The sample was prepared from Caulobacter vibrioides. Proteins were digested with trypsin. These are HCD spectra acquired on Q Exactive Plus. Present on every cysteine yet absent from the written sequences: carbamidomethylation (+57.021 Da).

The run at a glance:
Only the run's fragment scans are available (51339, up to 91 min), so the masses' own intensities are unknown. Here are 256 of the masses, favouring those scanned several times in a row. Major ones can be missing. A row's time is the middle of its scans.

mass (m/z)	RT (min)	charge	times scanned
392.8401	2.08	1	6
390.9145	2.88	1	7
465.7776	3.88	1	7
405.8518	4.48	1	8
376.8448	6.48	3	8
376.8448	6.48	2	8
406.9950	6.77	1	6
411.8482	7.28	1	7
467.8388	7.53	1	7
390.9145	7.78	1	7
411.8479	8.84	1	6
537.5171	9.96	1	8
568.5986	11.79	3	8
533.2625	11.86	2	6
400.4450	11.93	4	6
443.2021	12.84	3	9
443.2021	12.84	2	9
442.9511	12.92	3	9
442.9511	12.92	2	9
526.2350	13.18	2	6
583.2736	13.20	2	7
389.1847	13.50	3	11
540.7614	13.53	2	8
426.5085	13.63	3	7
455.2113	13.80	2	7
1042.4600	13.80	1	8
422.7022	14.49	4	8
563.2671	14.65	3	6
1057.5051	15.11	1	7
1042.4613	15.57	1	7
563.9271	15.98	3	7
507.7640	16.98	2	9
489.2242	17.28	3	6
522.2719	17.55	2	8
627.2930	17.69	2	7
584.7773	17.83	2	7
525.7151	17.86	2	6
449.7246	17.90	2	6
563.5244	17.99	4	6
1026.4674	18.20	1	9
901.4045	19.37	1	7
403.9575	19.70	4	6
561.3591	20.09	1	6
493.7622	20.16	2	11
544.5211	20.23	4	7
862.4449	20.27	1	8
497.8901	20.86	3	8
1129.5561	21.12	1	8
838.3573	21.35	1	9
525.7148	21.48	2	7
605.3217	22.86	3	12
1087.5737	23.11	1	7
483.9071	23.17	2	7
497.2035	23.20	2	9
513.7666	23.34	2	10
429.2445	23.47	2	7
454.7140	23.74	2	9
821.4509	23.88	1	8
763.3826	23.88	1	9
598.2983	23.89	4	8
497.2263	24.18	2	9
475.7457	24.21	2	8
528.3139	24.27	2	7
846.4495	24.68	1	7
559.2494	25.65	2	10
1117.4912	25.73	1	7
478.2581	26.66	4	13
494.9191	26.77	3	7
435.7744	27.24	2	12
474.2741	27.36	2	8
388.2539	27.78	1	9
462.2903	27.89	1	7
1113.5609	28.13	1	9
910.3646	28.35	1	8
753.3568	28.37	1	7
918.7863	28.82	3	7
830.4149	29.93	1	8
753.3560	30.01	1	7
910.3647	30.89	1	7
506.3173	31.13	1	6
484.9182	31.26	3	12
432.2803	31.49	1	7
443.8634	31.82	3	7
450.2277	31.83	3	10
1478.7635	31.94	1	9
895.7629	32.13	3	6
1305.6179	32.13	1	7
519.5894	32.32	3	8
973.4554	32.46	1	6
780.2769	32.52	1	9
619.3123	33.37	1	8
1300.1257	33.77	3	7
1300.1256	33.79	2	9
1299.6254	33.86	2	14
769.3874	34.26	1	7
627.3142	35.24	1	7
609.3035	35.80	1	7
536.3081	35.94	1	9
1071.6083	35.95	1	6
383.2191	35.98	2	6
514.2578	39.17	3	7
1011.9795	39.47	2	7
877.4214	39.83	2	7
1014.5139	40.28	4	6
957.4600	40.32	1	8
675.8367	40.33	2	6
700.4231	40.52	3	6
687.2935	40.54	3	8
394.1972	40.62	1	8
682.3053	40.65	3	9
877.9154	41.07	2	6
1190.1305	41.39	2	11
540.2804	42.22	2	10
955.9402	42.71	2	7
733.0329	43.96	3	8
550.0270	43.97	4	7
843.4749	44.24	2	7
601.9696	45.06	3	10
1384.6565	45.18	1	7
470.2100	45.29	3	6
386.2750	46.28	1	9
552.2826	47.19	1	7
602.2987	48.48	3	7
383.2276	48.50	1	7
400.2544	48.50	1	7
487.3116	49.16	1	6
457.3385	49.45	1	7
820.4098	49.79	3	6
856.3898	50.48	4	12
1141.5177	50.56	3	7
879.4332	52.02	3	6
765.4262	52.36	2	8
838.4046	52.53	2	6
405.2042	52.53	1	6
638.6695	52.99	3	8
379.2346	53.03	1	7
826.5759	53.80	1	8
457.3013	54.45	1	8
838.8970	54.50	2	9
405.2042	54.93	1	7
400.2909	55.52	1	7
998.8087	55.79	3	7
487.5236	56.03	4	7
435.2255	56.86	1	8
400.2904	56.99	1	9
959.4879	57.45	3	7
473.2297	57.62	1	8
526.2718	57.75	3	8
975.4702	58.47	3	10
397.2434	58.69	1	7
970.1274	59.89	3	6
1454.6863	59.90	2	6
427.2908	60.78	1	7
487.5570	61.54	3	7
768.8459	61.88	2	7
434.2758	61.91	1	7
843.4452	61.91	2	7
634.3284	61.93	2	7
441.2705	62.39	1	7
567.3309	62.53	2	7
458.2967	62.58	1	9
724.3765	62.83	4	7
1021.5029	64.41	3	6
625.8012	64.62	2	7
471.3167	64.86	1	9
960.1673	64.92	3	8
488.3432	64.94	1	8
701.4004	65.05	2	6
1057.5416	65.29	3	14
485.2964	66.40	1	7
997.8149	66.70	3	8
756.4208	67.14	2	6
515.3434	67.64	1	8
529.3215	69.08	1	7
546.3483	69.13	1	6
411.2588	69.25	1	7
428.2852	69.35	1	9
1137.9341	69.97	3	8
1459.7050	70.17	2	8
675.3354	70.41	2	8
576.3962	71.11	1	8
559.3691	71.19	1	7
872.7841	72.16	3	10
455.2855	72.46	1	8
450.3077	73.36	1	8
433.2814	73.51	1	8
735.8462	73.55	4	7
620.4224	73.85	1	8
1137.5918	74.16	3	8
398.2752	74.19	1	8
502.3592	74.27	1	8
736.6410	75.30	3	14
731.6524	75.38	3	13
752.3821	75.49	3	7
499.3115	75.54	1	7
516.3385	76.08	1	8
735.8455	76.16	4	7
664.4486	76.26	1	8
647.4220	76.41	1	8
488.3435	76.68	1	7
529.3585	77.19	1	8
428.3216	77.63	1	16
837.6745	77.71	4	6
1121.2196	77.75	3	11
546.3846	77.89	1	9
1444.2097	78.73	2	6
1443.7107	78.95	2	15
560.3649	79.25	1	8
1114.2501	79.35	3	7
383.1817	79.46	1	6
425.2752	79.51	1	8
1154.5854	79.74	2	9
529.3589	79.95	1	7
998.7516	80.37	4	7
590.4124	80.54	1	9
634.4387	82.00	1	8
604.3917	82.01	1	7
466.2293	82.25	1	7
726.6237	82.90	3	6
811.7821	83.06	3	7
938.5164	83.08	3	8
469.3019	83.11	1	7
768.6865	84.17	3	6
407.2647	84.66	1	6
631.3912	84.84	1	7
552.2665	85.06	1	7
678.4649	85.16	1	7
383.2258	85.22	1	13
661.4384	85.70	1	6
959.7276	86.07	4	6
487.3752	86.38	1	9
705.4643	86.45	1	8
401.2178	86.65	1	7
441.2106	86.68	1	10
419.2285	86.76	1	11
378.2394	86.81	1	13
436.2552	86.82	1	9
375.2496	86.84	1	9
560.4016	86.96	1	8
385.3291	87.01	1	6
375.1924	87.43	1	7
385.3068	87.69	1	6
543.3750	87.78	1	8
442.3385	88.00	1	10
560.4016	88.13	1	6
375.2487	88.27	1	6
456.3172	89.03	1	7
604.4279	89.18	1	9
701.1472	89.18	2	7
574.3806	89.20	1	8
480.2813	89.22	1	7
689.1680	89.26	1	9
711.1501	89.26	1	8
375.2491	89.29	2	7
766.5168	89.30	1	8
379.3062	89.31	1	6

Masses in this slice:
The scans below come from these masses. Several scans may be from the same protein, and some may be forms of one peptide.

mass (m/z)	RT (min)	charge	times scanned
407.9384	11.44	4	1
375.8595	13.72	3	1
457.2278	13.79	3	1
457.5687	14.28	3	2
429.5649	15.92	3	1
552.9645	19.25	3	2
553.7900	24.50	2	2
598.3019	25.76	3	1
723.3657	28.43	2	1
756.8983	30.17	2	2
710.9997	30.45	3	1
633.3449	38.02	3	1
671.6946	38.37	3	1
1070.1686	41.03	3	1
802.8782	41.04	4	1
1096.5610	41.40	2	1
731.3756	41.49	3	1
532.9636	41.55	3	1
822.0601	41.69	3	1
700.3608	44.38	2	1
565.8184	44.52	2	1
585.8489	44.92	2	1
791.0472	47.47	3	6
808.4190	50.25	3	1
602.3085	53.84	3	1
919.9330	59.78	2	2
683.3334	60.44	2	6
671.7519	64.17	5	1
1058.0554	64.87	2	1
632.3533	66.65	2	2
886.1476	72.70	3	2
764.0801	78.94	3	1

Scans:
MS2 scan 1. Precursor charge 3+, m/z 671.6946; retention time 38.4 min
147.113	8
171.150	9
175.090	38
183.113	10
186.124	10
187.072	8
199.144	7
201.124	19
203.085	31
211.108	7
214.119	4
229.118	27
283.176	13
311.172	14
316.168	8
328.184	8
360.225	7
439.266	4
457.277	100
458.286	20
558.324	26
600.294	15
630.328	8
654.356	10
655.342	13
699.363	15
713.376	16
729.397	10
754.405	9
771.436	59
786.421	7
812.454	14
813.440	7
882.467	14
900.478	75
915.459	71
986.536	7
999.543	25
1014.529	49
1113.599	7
Peptide: AMIGKEVGEVVEVNTPGGVK [99%]
From: Transcription elongation factor GreA (greA, B8H1V7)
Annotated peaks: 147.11: y_1 | 171.15: internal-VV-CO | 175.09: a_2 | 186.12: internal-GK | 187.07: internal-GE | 199.14: internal-VV | 201.12: internal-EV-CO | 203.09: b_2 | 211.11: internal-EV-H2O | 214.12: internal-VN | 229.12: internal-EV | 311.17: internal-PGGV | 316.17: b_3 | 360.23: y_4 | 457.28: y_5 | 558.32: y_6 | 630.33: b_6 | 654.36: y_7-H2O | 655.34: y_7-NH3 | 729.40: b_7 | 754.41: y_8-NH3 | 771.44: y_8 | 786.42: b_8 | 882.47: y_9-H2O | 900.48: y_9 | 915.46: b_9 | 986.54: a_10 | 999.54: y_10 | 1014.53: b_10 | 1113.60: b_11

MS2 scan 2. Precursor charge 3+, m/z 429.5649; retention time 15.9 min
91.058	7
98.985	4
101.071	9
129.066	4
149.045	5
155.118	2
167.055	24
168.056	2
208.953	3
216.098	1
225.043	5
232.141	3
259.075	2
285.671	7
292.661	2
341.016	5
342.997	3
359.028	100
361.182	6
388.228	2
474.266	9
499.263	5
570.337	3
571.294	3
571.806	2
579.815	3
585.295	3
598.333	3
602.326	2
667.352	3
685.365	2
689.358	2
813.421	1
Peptide: GAVRDVSQIERG [99%]
From: Dihydroxy-acid dehydratase (ilvD, B8H367)
Annotated peaks: 101.07: a_2 | 129.07: b_2 | 232.14: y_2 | 292.66: y_5-H2O(2+) | 361.18: y_3 | 474.27: y_4 | 499.26: b_5 | 570.34: a_6 | 579.82: y_10(2+) | 585.30: y_5-NH3 | 598.33: b_6 | 602.33: y_5 | 667.35: b_7-H2O | 685.37: b_7 | 689.36: y_6 | 813.42: b_8

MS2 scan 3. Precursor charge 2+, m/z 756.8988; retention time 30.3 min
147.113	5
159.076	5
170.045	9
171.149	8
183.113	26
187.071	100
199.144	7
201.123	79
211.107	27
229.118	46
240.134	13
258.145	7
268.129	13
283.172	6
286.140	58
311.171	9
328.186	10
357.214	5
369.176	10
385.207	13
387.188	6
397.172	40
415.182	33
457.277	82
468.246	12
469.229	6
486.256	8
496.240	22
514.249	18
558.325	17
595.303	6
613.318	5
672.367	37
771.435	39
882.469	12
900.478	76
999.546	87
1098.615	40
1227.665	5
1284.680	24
Against scan 1, the neutral mass is about 500.28 Da lighter. Shared peaks include scan 1's y_1, y_5, y_6, y_8, y_9 and y_10. Moved by the same mass: that scan's b_7 to 229.12 (b_2 here), b_8 to 286.14 (b_3 here), b_9 to 415.18 (b_4 here), b_10 to 514.25 (b_5 here), b_11 to 613.32 (b_6 here).
Peptide: EVGEVVEVNTPGGVK [99%]
From: Transcription elongation factor GreA (greA, B8H1V7)
Annotated peaks: 147.11: y_1 | 159.08: internal-GE-CO | 171.15: internal-VV-CO | 187.07: internal-GE | 199.14: internal-VV | 201.12: a_2 | 211.11: b_2-H2O | 229.12: b_2 | 258.15: a_3 | 268.13: b_3-H2O | 286.14: b_3 | 311.17: internal-PGGV | 328.19: internal-EVV | 385.21: internal-VGEV | 387.19: a_4 | 397.17: b_4-H2O | 415.18: b_4 | 457.28: y_5 | 486.26: a_5 | 496.24: b_5-H2O | 514.25: b_5 | 558.33: y_6 | 595.30: b_6-H2O | 613.32: b_6 | 672.37: y_7 | 771.44: y_8 | 882.47: y_9-H2O | 900.48: y_9 | 999.55: y_10 | 1098.62: y_11 | 1227.67: y_12 | 1284.68: y_13

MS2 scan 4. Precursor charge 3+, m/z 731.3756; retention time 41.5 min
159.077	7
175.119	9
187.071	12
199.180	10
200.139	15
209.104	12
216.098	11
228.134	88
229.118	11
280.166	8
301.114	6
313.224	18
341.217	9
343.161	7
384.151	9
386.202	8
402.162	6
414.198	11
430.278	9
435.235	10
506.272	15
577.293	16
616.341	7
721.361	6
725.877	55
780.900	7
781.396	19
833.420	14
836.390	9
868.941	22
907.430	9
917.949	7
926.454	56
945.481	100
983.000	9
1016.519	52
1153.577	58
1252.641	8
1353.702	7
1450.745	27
Peptide: GGLIDASQPTVHAPTMGEALAR [99%]
From: Dihydroxy-acid dehydratase (ilvD, B8H367)
Annotated peaks: 159.08: internal-AS | 175.12: y_1 | 187.07: internal-DA | 200.14: a_3 | 209.10: internal-HA | 216.10: internal-SQ | 228.13: b_3 | 229.12: internal-ID | 280.17: y_5(2+) | 313.22: a_4 | 341.22: b_4 | 402.16: internal-DASQ | 414.20: internal-SQPT | 430.28: y_4 | 435.24: internal-PTVH | 506.27: internal-PTVHA | 577.29: y_11(2+) | 616.34: y_6 | 725.88: y_14(2+) | 780.90: y_15-H2O(2+) | 781.40: y_15-NH3(2+) | 833.42: y_16(2+) | 868.94: y_17(2+) | 917.95: y_18-NH3(2+) | 926.45: y_18(2+) | 945.48: y_9 | 983.00: y_19(2+) | 1016.52: y_10 | 1153.58: y_11 | 1252.64: y_12 | 1353.70: y_13 | 1450.75: y_14

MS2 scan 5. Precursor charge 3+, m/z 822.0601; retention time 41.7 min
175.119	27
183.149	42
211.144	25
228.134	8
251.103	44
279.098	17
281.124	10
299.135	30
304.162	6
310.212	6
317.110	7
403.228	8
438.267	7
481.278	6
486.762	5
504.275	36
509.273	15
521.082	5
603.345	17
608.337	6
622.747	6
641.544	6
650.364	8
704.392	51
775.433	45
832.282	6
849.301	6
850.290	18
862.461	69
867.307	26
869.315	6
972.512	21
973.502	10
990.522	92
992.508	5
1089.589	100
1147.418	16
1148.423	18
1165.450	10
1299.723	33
Peptide: DYSNDGGGTPSNPIVQSATVTVER [99%]
From: Uncharacterized protein (CCNA_00589, A0A0H3C658)
Annotated peaks: 175.12: y_1 | 183.15: internal-PI-CO | 211.14: internal-PI | 228.13: internal-VQ | 251.10: a_2 | 279.10: b_2 | 281.12: internal-PSN-H2O | 299.14: internal-PSN | 304.16: y_2 | 310.21: internal-PIV | 317.11: internal-SND | 403.23: y_3 | 438.27: internal-PIVQ | 486.76: y_9-H2O(2+) | 504.28: y_4 | 509.27: internal-PSNPI | 603.35: y_5 | 608.34: internal-PSNPIV | 650.36: y_12(2+) | 704.39: y_6 | 775.43: y_7 | 849.30: b_9-H2O | 850.29: b_9-NH3 | 862.46: y_8 | 867.31: b_9 | 972.51: y_9-H2O | 973.50: y_9-NH3 | 990.52: y_9 | 1089.59: y_10 | 1147.42: b_12-H2O | 1148.42: b_12-NH3 | 1165.45: b_12 | 1299.72: y_12

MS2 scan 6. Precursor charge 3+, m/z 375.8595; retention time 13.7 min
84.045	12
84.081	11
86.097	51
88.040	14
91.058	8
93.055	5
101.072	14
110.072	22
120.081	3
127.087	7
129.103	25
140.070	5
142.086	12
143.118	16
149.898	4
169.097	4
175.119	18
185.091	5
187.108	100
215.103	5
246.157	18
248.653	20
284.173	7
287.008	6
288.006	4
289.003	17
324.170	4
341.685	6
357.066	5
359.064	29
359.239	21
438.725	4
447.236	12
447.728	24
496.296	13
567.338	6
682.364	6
Peptide: DVQTDAHLAR [99%]
From: Succinate dehydrogenase flavoprotein subunit (CCNA_03642, A0A0H3CCQ9)
Annotated peaks: 84.05: imm(Q-NH3) | 86.10: imm(L/I) | 88.04: a_1 | 101.07: imm(Q) | 110.07: imm(H) | 175.12: y_1 | 187.11: a_2 | 215.10: b_2 | 246.16: y_2 | 248.65: y_4(2+) | 284.17: y_5(2+) | 341.69: y_6(2+) | 359.24: y_3 | 447.24: y_8-H2O(2+) | 447.73: y_8-NH3(2+) | 496.30: y_4 | 567.34: y_5 | 682.36: y_6

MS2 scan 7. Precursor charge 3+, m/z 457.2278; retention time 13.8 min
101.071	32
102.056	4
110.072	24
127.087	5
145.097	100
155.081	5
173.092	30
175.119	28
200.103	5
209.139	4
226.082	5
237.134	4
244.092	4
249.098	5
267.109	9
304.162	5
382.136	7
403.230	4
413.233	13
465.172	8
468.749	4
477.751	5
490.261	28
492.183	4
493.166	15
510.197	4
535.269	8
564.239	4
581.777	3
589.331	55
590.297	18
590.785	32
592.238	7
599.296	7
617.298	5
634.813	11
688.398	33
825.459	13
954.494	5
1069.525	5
Peptide: TAQDEHVVSVER [99%]
From: DNA gyrase subunit A (gyrA, A0A0H3C8L4)
Annotated peaks: 101.07: imm(Q) | 102.06: imm(E) | 110.07: imm(H) | 145.10: a_2 | 155.08: b_2-H2O | 173.09: b_2 | 175.12: y_1 | 200.10: internal-AQ | 209.14: internal-HV-CO | 237.13: internal-HV | 244.09: internal-QD | 249.10: internal-EH-H2O | 267.11: internal-EH | 304.16: y_2 | 382.14: internal-DEH | 403.23: y_3 | 413.23: y_7(2+) | 468.75: y_8-H2O(2+) | 477.75: y_8(2+) | 490.26: y_4 | 510.20: internal-QDEH | 535.27: y_9(2+) | 589.33: y_5 | 590.30: y_10-H2O(2+) | 590.79: y_10-NH3(2+) | 599.30: y_10(2+) | 634.81: y_11(2+) | 688.40: y_6 | 825.46: y_7 | 954.49: y_8 | 1069.53: y_9

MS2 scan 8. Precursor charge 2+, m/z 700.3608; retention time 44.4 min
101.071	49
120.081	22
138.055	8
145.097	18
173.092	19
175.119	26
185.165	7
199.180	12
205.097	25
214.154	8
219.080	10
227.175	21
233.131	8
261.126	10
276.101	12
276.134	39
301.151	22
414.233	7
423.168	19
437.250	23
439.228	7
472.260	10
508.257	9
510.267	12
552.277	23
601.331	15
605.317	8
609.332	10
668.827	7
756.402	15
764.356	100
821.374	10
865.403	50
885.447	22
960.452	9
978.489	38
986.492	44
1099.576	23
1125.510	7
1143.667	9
Peptide: TAQLTEFVAYTR [90%]
From: Polar localization protein TipN (tipN, A0A0H3C899)
Annotated peaks: 101.07: imm(Q) | 120.08: imm(F) | 145.10: a_2 | 173.09: b_2 | 175.12: y_1 | 301.15: b_3 | 414.23: b_4 | 439.23: y_3 | 510.27: y_4 | 605.32: y_10-H2O(2+) | 609.33: y_5 | 756.40: y_6 | 885.45: y_7 | 986.49: y_8 | 1099.58: y_9
Further peaks fit a co-eluting peptide: FGAM[+15.9949]LTPDDYVR, 2+, precursor 700.83. Ions: 205.10: b_2 | 276.13: b_3 | 423.17: b_4 | 437.25: y_3 | 552.28: y_4 | 764.36: y_6 | 865.40: y_7 | 978.49: y_8

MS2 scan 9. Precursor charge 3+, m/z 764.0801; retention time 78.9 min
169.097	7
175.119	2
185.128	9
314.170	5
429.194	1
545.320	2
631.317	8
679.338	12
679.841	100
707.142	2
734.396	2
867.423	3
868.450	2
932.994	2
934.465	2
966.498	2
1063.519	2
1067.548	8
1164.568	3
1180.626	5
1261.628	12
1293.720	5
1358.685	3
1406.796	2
Peptide: IAELGAAEEILLTVSSEGFGKR [90%]
From: DNA gyrase subunit A (gyrA, A0A0H3C8L4)
Annotated peaks: 175.12: y_1 | 185.13: b_2 | 314.17: b_3 | 867.42: y_8 | 966.50: y_9 | 1067.55: y_10 | 1180.63: y_11 | 1293.72: y_12 | 1406.80: y_13

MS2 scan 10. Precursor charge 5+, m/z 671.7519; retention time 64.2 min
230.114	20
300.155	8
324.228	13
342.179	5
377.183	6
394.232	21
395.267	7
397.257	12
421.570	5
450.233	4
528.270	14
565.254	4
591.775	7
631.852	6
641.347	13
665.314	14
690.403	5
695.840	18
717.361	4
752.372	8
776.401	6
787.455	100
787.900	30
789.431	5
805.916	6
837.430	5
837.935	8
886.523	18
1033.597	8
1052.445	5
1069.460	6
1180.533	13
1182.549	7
Peptide: ATGMKDEDFGKPIIAVANSFTQFVPGHVHLK [90%]
From: Dihydroxy-acid dehydratase (ilvD, B8H367)
Annotated peaks: 230.11: b_3 | 324.23: internal-PII | 377.18: internal-FTQ | 394.23: y_7(2+) | 395.27: internal-PIIA | 397.26: y_3 | 421.57: y_11(3+) | 528.27: internal-PGHVH | 631.85: y_11(2+) | 641.35: internal-PGHVHL | 690.40: y_6 | 695.84: b_13(2+) | 752.37: b_14(2+) | 787.46: y_7 | 787.90: b_15(2+) | 805.92: y_14(2+) | 837.43: b_16(2+) | 837.94: b_16(2+) iso1 | 886.52: y_8 | 1033.60: y_9 | 1052.45: b_10 | 1180.53: b_11

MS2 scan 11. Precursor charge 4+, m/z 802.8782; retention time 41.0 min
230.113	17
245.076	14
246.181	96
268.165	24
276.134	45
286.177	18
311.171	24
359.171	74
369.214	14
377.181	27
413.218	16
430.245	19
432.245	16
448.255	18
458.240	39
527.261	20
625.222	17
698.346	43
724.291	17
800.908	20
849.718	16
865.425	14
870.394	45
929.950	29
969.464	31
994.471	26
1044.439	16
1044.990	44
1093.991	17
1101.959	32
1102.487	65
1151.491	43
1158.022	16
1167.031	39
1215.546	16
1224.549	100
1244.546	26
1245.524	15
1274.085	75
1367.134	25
Peptide: FGATVSVVDEDTEEEARYQIVGDHEADVK [99%]
From: Transcription elongation factor GreA (greA, B8H1V7)
Annotated peaks: 230.11: internal-GAT | 245.08: internal-DE | 246.18: y_2 | 268.17: internal-VSV-H2O | 276.13: b_3 | 286.18: internal-VSV | 359.17: b_4-H2O | 377.18: b_4 | 432.25: y_4 | 458.24: b_5-H2O | 698.35: y_6 | 800.91: y_14(2+) | 849.72: y_22(3+) | 865.43: y_15(2+) | 870.39: y_8 | 929.95: y_16(2+) | 969.46: y_9 | 994.47: y_17(2+) | 1044.99: y_18(2+) | 1093.99: y_19-NH3(2+) | 1158.02: y_20-H2O(2+) | 1167.03: y_20(2+) | 1215.55: y_21-H2O(2+) | 1224.55: y_21(2+) | 1274.09: y_22(2+) | 1367.13: y_24(2+)

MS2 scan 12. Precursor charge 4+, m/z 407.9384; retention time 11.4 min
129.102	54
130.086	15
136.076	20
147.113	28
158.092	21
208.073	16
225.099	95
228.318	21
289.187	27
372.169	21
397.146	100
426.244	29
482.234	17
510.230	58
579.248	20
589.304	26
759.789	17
Peptide: SHGDLSENAEYHAAK [99%]
From: Transcription elongation factor GreA (greA, B8H1V7)
Annotated peaks: 129.10: y_1-H2O | 130.09: y_1-NH3 | 136.08: imm(Y) | 147.11: y_1 | 225.10: b_2 | 289.19: y_3 | 372.17: internal-YHA | 397.15: b_4 | 426.24: y_4 | 482.23: a_5 | 510.23: b_5 | 579.25: b_6-H2O | 589.30: y_5

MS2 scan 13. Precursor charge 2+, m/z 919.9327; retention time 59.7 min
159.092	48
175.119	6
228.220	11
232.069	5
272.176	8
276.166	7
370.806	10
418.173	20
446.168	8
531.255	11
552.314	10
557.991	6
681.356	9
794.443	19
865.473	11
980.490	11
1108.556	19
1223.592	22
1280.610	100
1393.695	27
Peptide: GSDWLGDQDAIEYLTR [99%]
From: Succinate dehydrogenase flavoprotein subunit (CCNA_03642, A0A0H3CCQ9)
Annotated peaks: 159.09: imm(W) | 175.12: y_1 | 276.17: y_2 | 418.17: a_4 | 446.17: b_4 | 552.31: y_4 | 681.36: y_5 | 794.44: y_6 | 865.47: y_7 | 1108.56: y_9 | 1223.59: y_10 | 1280.61: y_11 | 1393.70: y_12

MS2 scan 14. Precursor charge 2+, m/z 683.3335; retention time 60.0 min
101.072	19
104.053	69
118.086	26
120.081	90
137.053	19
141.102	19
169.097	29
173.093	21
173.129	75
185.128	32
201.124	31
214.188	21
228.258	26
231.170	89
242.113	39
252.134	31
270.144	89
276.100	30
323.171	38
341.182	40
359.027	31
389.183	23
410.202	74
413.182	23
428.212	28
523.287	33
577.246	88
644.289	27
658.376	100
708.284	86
Peptide: no reliable match

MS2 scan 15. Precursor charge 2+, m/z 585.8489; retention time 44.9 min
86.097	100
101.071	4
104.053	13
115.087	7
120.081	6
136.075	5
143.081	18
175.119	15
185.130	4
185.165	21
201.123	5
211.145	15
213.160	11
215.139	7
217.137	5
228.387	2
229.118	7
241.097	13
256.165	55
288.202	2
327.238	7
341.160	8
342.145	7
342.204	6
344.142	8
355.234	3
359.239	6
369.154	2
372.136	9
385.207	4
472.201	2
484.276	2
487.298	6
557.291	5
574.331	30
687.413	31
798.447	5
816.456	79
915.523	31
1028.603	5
Peptide: AALVEISQALR [99%]
From: Polar localization protein TipN (tipN, A0A0H3C899)
Annotated peaks: 86.10: imm(L/I) | 101.07: imm(Q) | 115.09: a_2 | 143.08: b_2 | 175.12: y_1 | 185.13: internal-AL | 185.17: internal-LV-CO | 201.12: internal-IS | 213.16: internal-LV | 229.12: internal-VE | 256.17: b_3 | 288.20: y_2 | 327.24: a_4 | 342.20: internal-LVE | 355.23: b_4 | 359.24: y_3 | 484.28: b_5 | 487.30: y_4 | 574.33: y_5 | 687.41: y_6 | 798.45: y_7-H2O | 816.46: y_7 | 915.52: y_8 | 1028.60: y_9

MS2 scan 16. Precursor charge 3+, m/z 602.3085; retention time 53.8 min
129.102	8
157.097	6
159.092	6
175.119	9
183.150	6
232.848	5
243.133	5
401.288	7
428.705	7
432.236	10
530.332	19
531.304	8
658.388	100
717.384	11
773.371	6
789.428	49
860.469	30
Peptide: VGATELSDTAAMGAEILR [90%]
From: Polar localization protein TipN (tipN, A0A0H3C899)
Annotated peaks: 129.10: a_2 | 157.10: b_2 | 175.12: y_1 | 243.13: internal-EL | 401.29: y_3 | 530.33: y_4 | 658.39: y_6 | 773.37: b_8 | 789.43: y_7 | 860.47: y_8

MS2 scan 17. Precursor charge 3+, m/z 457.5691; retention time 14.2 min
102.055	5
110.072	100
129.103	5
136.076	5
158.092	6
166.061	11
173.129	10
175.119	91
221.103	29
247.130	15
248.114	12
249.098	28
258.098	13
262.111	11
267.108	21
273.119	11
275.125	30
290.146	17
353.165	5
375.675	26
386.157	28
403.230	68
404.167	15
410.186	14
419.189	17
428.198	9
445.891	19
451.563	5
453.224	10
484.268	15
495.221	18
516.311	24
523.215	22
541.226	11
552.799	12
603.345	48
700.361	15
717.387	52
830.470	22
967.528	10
Peptide: EHHHLNSLIDR [99%]
From: Metal-dependent hydrolase (CCNA_01406, A0A0H3C6G1)
Annotated peaks: 102.06: a_1 | 110.07: imm(H) | 158.09: y_1-NH3 | 175.12: y_1 | 247.13: internal-HH-CO | 249.10: b_2-H2O | 262.11: b_4-H2O(2+) | 267.11: b_2 | 273.12: y_2-NH3 | 275.13: internal-HH | 290.15: y_2 | 375.68: b_6-H2O(2+) | 386.16: b_3-H2O | 403.23: y_3 | 404.17: b_3 | 419.19: b_7-H2O(2+) | 428.20: b_7(2+) | 451.56: precursor-H2O(3+) | 484.27: y_8(2+) | 516.31: y_4 | 523.22: b_4-H2O | 541.23: b_4 | 552.80: y_9(2+) | 603.35: y_5 | 700.36: y_6-NH3 | 717.39: y_6 | 830.47: y_7 | 967.53: y_8

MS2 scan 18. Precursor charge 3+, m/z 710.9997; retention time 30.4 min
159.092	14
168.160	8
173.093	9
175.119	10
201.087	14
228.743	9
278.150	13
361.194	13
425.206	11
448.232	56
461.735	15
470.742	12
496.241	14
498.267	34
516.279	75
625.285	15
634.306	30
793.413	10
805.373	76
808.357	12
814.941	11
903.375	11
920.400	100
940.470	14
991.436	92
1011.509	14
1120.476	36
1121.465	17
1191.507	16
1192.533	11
Peptide: KQTGTPPTEAEADGNWSWR [99%]
From: Polar localization protein TipN (tipN, A0A0H3C899)
Annotated peaks: 159.09: imm(W) | 173.09: internal-EA-CO | 175.12: y_1 | 201.09: internal-EA | 361.19: y_2 | 448.23: y_3 | 461.74: b_9-H2O(2+) | 470.74: b_9(2+) | 496.24: internal-PPTEA | 498.27: b_5-H2O | 516.28: b_5 | 625.29: internal-PPTEAE | 634.31: y_4 | 793.41: b_8-H2O | 805.37: y_6 | 808.36: y_14(2+) | 903.38: y_7-NH3 | 920.40: y_7 | 940.47: b_9 | 991.44: y_8 | 1011.51: b_10 | 1120.48: y_9 | 1191.51: y_10

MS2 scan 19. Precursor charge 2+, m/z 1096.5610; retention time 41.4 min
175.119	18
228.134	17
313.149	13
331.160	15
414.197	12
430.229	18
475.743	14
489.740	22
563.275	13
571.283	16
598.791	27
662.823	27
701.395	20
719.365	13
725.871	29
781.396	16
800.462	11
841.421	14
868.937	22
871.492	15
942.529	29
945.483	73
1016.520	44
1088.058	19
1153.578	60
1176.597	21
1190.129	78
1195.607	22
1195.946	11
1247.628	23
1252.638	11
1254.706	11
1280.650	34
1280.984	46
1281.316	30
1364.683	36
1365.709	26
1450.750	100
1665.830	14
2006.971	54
The same neutral mass as scan 4, in a different charge state and at about the same time. Shared peaks include that scan's y_1, y_9, y_10, y_11, y_12, y_14, y_14(2+) and y_17(2+).
Peptide: GGLIDASQPTVHAPTMGEALAR [90%]
From: Dihydroxy-acid dehydratase (ilvD, B8H367)
Annotated peaks: 175.12: y_1 | 228.13: b_3 | 313.15: internal-SQP | 414.20: internal-SQPT | 725.87: y_14(2+) | 781.40: y_15-NH3(2+) | 868.94: y_17(2+) | 945.48: y_9 | 1016.52: y_10 | 1088.06: precursor-NH3(2+) | 1153.58: y_11 | 1176.60: b_12 | 1247.63: b_13 | 1252.64: y_12 | 1450.75: y_14 | 1665.83: y_16

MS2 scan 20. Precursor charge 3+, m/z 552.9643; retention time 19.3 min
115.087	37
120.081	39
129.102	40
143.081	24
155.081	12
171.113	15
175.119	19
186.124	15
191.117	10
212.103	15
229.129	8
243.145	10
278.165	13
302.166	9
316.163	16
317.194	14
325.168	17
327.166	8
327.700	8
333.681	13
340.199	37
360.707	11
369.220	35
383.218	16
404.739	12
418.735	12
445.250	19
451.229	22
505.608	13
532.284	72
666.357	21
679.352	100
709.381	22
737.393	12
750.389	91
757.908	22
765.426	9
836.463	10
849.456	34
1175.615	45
Peptide: AAPGGKPTQVAFSQAAR [99%]
From: Dihydroxy-acid dehydratase (ilvD, B8H367)
Annotated peaks: 115.09: a_2 | 120.08: imm(F) | 143.08: b_2 | 155.08: internal-PG | 171.11: internal-VA | 175.12: y_1 | 186.12: internal-GK | 212.10: internal-PGG | 229.13: y_2-NH3 | 243.15: internal-GGK | 317.19: y_3 | 327.17: internal-PTQ | 340.20: internal-PGGK | 445.25: y_4 | 505.61: y_15(3+) | 532.28: y_5 | 679.35: y_6 | 709.38: y_14(2+) | 750.39: y_7 | 757.91: y_15(2+) | 849.46: y_8 | 1175.62: y_11

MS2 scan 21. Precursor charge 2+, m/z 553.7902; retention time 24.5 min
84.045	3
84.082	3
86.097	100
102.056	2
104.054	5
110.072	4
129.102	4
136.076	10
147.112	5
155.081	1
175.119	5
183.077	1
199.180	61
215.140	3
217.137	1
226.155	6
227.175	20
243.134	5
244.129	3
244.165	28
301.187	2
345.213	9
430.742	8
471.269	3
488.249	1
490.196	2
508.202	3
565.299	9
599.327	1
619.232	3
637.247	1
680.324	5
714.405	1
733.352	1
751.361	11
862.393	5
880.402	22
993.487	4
Peptide: LLEADGYTPK [99%]
From: Metal-dependent hydrolase (CCNA_01406, A0A0H3C6G1)
Annotated peaks: 84.05: imm(E-H2O) | 84.08: imm(K-NH3) | 86.10: imm(L/I) | 102.06: imm(E) | 129.10: y_1-H2O | 136.08: imm(Y) | 147.11: y_1 | 199.18: a_2 | 215.14: internal-LE-CO | 226.16: y_2-H2O | 227.18: b_2 | 243.13: internal-LE | 244.17: y_2 | 345.21: y_3 | 565.30: y_5 | 680.32: y_6 | 733.35: y_7-H2O | 751.36: y_7 | 862.39: y_8-H2O | 880.40: y_8 | 993.49: y_9

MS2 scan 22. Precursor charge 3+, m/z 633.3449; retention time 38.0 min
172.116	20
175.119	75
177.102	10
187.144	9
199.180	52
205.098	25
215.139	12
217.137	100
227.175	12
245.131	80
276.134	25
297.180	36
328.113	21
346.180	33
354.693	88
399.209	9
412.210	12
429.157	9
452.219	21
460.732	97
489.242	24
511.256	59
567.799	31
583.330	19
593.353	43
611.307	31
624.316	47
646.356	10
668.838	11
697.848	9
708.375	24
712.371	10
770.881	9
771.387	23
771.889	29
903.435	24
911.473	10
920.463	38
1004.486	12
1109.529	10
Peptide: LLEDAKGFIAQEAIHSR [90%]
From: Metal-dependent hydrolase (CCNA_01406, A0A0H3C6G1)
Annotated peaks: 175.12: y_1 | 199.18: a_2 | 227.18: b_2 | 399.21: y_3 | 412.21: y_7-NH3(2+) | 583.33: y_5 | 712.37: y_6 | 911.47: y_8

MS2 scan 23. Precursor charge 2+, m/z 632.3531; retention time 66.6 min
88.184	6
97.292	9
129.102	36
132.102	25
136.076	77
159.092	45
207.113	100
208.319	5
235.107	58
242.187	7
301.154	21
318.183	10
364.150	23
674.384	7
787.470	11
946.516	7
Peptide: AYEILKVEWL [99%]
From: Transcription elongation factor GreA (greA, B8H1V7)
Annotated peaks: 132.10: y_1 | 136.08: imm(Y) | 159.09: imm(W) | 207.11: a_2 | 235.11: b_2 | 242.19: internal-LK | 318.18: y_2 | 364.15: b_3 | 674.38: y_5 | 787.47: y_6 | 946.52: b_8

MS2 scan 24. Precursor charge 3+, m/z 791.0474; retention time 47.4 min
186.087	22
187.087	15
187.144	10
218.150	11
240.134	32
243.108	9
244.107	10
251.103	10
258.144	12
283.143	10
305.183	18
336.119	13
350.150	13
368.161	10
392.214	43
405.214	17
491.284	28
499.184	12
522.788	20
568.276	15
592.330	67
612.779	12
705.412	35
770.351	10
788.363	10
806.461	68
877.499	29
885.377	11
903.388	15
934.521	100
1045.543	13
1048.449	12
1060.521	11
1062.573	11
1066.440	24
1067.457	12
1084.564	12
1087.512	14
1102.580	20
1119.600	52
Peptide: MEEARDIIEHSAQMVEQAGAR [60%] / something else [40%]
From: Polar localization protein TipN (tipN, A0A0H3C899), if the peptide is right
Annotated peaks: 612.78: b_10(2+) | 1060.52: y_10 | 1087.51: b_9

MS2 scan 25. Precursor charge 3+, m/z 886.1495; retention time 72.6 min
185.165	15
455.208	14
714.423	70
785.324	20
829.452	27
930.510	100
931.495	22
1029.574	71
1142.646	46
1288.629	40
Peptide: LVGSFPIDESDQILLVTDQGQLIR [90%]
From: DNA gyrase subunit A (gyrA, A0A0H3C8L4)
Annotated peaks: 185.17: a_2 | 714.42: b_7 | 829.45: b_8 | 930.51: y_8 | 1029.57: y_9 | 1142.65: y_10 | 1288.63: b_12

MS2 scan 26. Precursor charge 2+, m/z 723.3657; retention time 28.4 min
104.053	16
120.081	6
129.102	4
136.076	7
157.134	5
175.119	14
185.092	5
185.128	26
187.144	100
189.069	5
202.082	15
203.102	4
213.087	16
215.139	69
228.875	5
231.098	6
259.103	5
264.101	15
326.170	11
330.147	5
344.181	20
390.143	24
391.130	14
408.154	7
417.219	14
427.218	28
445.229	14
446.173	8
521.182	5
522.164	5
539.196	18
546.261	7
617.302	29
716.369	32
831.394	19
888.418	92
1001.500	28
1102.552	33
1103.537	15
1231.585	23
Peptide: TLETIGDVAENQR [99%]
From: Polar localization protein TipN (tipN, A0A0H3C899)
Annotated peaks: 175.12: y_1 | 187.14: a_2 | 203.10: internal-ET-CO | 213.09: internal-ET-H2O | 215.14: b_2 | 231.10: internal-ET | 326.17: b_3-H2O | 344.18: b_3 | 417.22: y_3 | 427.22: b_4-H2O | 445.23: b_4 | 546.26: y_4 | 617.30: y_5 | 716.37: y_6 | 831.39: y_7 | 888.42: y_8 | 1001.50: y_9 | 1102.55: y_10 | 1231.59: y_11

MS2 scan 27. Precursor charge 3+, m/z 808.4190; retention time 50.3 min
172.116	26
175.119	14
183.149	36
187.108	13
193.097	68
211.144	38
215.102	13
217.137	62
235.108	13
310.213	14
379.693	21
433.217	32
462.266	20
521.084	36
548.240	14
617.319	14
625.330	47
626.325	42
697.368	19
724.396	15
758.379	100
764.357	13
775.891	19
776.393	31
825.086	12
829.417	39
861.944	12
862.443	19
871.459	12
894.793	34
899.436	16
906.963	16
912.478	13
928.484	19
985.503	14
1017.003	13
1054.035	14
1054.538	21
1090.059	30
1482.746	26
Peptide: MIPLVYSHPEVTQVAPLDGSGGR [90%]
From: ABC-type transporter, permease component (CCNA_02172, A0A0H3C964)
Annotated peaks: 175.12: y_1 | 217.14: a_2 | 310.21: internal-PLV | 379.69: y_8(2+) | 433.22: y_5 | 548.24: y_6 | 697.37: internal-PLVYSH | 758.38: y_8 | 829.42: y_9 | 928.48: y_10 | 1090.06: y_21(2+) | 1482.75: y_15

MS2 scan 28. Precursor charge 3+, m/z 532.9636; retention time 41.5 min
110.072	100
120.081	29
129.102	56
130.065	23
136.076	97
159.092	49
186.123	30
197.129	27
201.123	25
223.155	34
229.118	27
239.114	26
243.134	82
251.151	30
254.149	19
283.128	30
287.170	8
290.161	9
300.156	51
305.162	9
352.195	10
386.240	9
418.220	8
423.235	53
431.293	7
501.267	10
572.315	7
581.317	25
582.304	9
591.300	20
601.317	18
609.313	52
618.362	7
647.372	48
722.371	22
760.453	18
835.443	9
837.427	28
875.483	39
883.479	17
Peptide: HTLAWLDLDTGKVK [99%]
From: Succinate dehydrogenase flavoprotein subunit (CCNA_03642, A0A0H3CCQ9)
Annotated peaks: 110.07: imm(H) | 129.10: y_1-H2O | 159.09: imm(W) | 239.11: b_2 | 287.17: internal-TGK | 305.16: b_5(2+) | 352.20: b_3 | 386.24: internal-TGKV | 423.24: b_4 | 431.29: y_4 | 581.32: a_5 | 591.30: b_5-H2O | 609.31: b_5 | 647.37: y_6 | 760.45: y_7 | 837.43: b_7 | 875.48: y_8

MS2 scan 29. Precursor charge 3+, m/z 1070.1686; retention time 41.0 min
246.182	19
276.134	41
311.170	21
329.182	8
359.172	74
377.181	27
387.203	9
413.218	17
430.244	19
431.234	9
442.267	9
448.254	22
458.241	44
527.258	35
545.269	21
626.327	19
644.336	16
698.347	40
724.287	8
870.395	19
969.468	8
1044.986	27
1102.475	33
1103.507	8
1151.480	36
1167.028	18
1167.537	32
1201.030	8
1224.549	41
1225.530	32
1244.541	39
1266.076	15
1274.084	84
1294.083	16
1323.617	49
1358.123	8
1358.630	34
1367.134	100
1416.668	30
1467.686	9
Same neutral mass as scan 11, at another charge and at about the same time. Shared peaks include scan 11's y_6, y_8, y_9, y_18(2+), y_20(2+), y_21(2+), y_22(2+) and y_24(2+).
Peptide: FGATVSVVDEDTEEEARYQIVGDHEADVK [90%]
From: Transcription elongation factor GreA (greA, B8H1V7)
Annotated peaks: 246.18: y_2 | 276.13: b_3 | 329.18: internal-GATV | 359.17: b_4-H2O | 377.18: b_4 | 458.24: b_5-H2O | 545.27: b_6-H2O | 644.34: b_7-H2O | 698.35: y_6 | 870.40: y_8 | 969.47: y_9 | 1044.99: y_18(2+) | 1167.03: y_20(2+) | 1167.54: y_20(2+) iso1 | 1224.55: y_21(2+) | 1274.08: y_22(2+) | 1323.62: y_23(2+) | 1358.12: y_24-H2O(2+) | 1358.63: y_24-NH3(2+) | 1367.13: y_24(2+) | 1416.67: y_25(2+)

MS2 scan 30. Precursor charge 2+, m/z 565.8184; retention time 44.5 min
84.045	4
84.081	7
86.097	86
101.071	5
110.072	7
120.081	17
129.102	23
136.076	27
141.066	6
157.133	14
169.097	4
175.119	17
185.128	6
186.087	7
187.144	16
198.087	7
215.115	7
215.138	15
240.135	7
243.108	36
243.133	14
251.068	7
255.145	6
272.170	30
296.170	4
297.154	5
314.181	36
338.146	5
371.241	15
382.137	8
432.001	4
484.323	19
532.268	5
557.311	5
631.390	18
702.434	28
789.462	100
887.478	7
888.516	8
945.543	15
Peptide: GGAGVSAFLVPR [99%]
From: Acyl-CoA dehydrogenase, short-chain specific (CCNA_00436, A0A0H3C4N6)
Annotated peaks: 86.10: imm(L/I) | 120.08: imm(F) | 175.12: y_1 | 186.09: b_3 | 215.12: a_4 | 243.11: b_4 | 255.15: y_2-NH3 | 272.17: y_2 | 371.24: y_3 | 484.32: y_4 | 557.31: precursor-NH3(2+) | 631.39: y_5 | 702.43: y_6 | 789.46: y_7 | 888.52: y_8 | 945.54: y_9

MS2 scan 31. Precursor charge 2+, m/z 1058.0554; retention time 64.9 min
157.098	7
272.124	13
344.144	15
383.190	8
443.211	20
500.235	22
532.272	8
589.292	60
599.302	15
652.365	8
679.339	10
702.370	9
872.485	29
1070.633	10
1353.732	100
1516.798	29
Peptide: GVDLDVYPGEVVGLIGPSGSGK [90%]
From: Lipoprotein-releasing system ATP-binding protein LolD 2 (lolD2, Q9A6Z7)
Annotated peaks: 157.10: b_2 | 272.12: b_3 | 344.14: internal-DLD | 383.19: internal-PGEV | 443.21: internal-VDLD | 500.24: b_5 | 532.27: y_6 | 589.29: y_7 | 599.30: b_6 | 702.37: y_8 | 872.49: y_10 | 1070.63: y_12 | 1353.73: y_15 | 1516.80: y_16

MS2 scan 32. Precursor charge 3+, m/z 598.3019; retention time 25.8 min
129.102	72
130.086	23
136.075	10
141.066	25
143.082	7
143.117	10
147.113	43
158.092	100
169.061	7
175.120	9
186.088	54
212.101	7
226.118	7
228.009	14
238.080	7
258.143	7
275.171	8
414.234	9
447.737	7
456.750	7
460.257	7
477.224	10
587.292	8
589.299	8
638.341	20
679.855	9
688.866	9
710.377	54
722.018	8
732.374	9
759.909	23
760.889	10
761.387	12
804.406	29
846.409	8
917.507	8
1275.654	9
Peptide: NASGSTGTAELRLEMQK [99%]
From: Succinate dehydrogenase flavoprotein subunit (CCNA_03642, A0A0H3CCQ9)
Annotated peaks: 129.10: y_1-H2O | 130.09: y_1-NH3 | 147.11: y_1 | 158.09: a_2 | 169.06: b_2-NH3 | 186.09: b_2 | 258.14: y_2-NH3 | 275.17: y_2 | 638.34: y_11(2+) | 679.86: y_12-H2O(2+) | 688.87: y_12(2+) | 732.37: y_13(2+) | 760.89: y_14(2+) | 761.39: y_14(2+) iso1 | 804.41: y_15(2+) | 917.51: y_7 | 1275.65: y_11

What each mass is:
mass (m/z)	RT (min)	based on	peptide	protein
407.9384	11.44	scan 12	SHGDLSENAEYHAAK	greA
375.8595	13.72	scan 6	DVQTDAHLAR	Succinate dehydrogenase flavoprotein subunit (A0A0H3CCQ9)
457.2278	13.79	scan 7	TAQDEHVVSVER	gyrA
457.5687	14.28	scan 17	EHHHLNSLIDR	Metal-dependent hydrolase (A0A0H3C6G1)
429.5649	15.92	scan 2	GAVRDVSQIERG	ilvD
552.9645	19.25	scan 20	AAPGGKPTQVAFSQAAR	ilvD
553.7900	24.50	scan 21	LLEADGYTPK	Metal-dependent hydrolase (A0A0H3C6G1)
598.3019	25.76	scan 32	NASGSTGTAELRLEMQK	Succinate dehydrogenase flavoprotein subunit (A0A0H3CCQ9)
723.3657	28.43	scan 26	TLETIGDVAENQR	tipN
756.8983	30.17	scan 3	EVGEVVEVNTPGGVK	greA
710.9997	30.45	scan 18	KQTGTPPTEAEADGNWSWR	tipN
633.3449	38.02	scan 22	LLEDAKGFIAQEAIHSR	Metal-dependent hydrolase (A0A0H3C6G1)
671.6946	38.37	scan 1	AMIGKEVGEVVEVNTPGGVK	greA
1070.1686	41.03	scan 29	FGATVSVVDEDTEEEARYQIVGDHEADVK	greA
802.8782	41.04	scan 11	FGATVSVVDEDTEEEARYQIVGDHEADVK	greA
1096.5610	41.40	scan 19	GGLIDASQPTVHAPTMGEALAR	ilvD
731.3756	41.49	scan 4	GGLIDASQPTVHAPTMGEALAR	ilvD
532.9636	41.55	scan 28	HTLAWLDLDTGKVK	Succinate dehydrogenase flavoprotein subunit (A0A0H3CCQ9)
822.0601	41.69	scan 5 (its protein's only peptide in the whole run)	DYSNDGGGTPSNPIVQSATVTVER	Uncharacterized protein (A0A0H3C658) (rests on one peptide)
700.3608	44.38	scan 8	TAQLTEFVAYTR	tipN
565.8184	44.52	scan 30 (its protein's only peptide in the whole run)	GGAGVSAFLVPR	Acyl-CoA dehydrogenase, short-chain specific (A0A0H3C4N6) (rests on one peptide)
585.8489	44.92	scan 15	AALVEISQALR	tipN
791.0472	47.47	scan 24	MEEARDIIEHSAQMVEQAGAR (uncertain)	tipN, if the peptide is right
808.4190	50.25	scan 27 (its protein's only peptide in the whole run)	MIPLVYSHPEVTQVAPLDGSGGR	ABC-type transporter, permease component (A0A0H3C964) (rests on one peptide)
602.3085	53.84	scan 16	VGATELSDTAAMGAEILR	tipN
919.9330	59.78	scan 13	GSDWLGDQDAIEYLTR	Succinate dehydrogenase flavoprotein subunit (A0A0H3CCQ9)
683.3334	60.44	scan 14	no label	-
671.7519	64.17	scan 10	ATGMKDEDFGKPIIAVANSFTQFVPGHVHLK	ilvD
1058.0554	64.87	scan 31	GVDLDVYPGEVVGLIGPSGSGK	lolD2
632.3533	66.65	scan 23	AYEILKVEWL	greA
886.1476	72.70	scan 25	LVGSFPIDESDQILLVTDQGQLIR	gyrA
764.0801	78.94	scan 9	IAELGAAEEILLTVSSEGFGKR	gyrA

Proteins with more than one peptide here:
- Scans 1, 3, 11, 12, 23 and 29: 5 peptides of Transcription elongation factor GreA (greA, B8H1V7). These scans cover residues 38-52, 87-115 and 128-157 of its 157 residues.
- Scans 2, 4, 10, 19 and 20: 4 peptides of Dihydroxy-acid dehydratase (ilvD, B8H367). These scans cover residues 24-54, 342-363, 380-396 and 606-617 of its 617 residues.
- Scans 6, 13, 28 and 32: 4 peptides of Succinate dehydrogenase flavoprotein subunit (CCNA_03642, A0A0H3CCQ9). These scans cover residues 78-93, 435-444, 450-466 and 557-570 of its 595 residues.
- Scans 7, 9 and 25: 3 peptides of DNA gyrase subunit A (gyrA, A0A0H3C8L4). These scans cover residues 795-816, 844-867 and 888-899 of its 919 residues.
- Scans 8, 15, 16, 18 and 26: 5 peptides of Polar localization protein TipN (tipN, A0A0H3C899). These scans cover residues 397-407, 421-450, 481-493 and 733-751 of its 882 residues. Scan 24 may belong here too.
- Scans 17, 21 and 22: 3 peptides of Metal-dependent hydrolase (CCNA_01406, A0A0H3C6G1). These scans cover residues 73-100 and 219-228 of its 285 residues.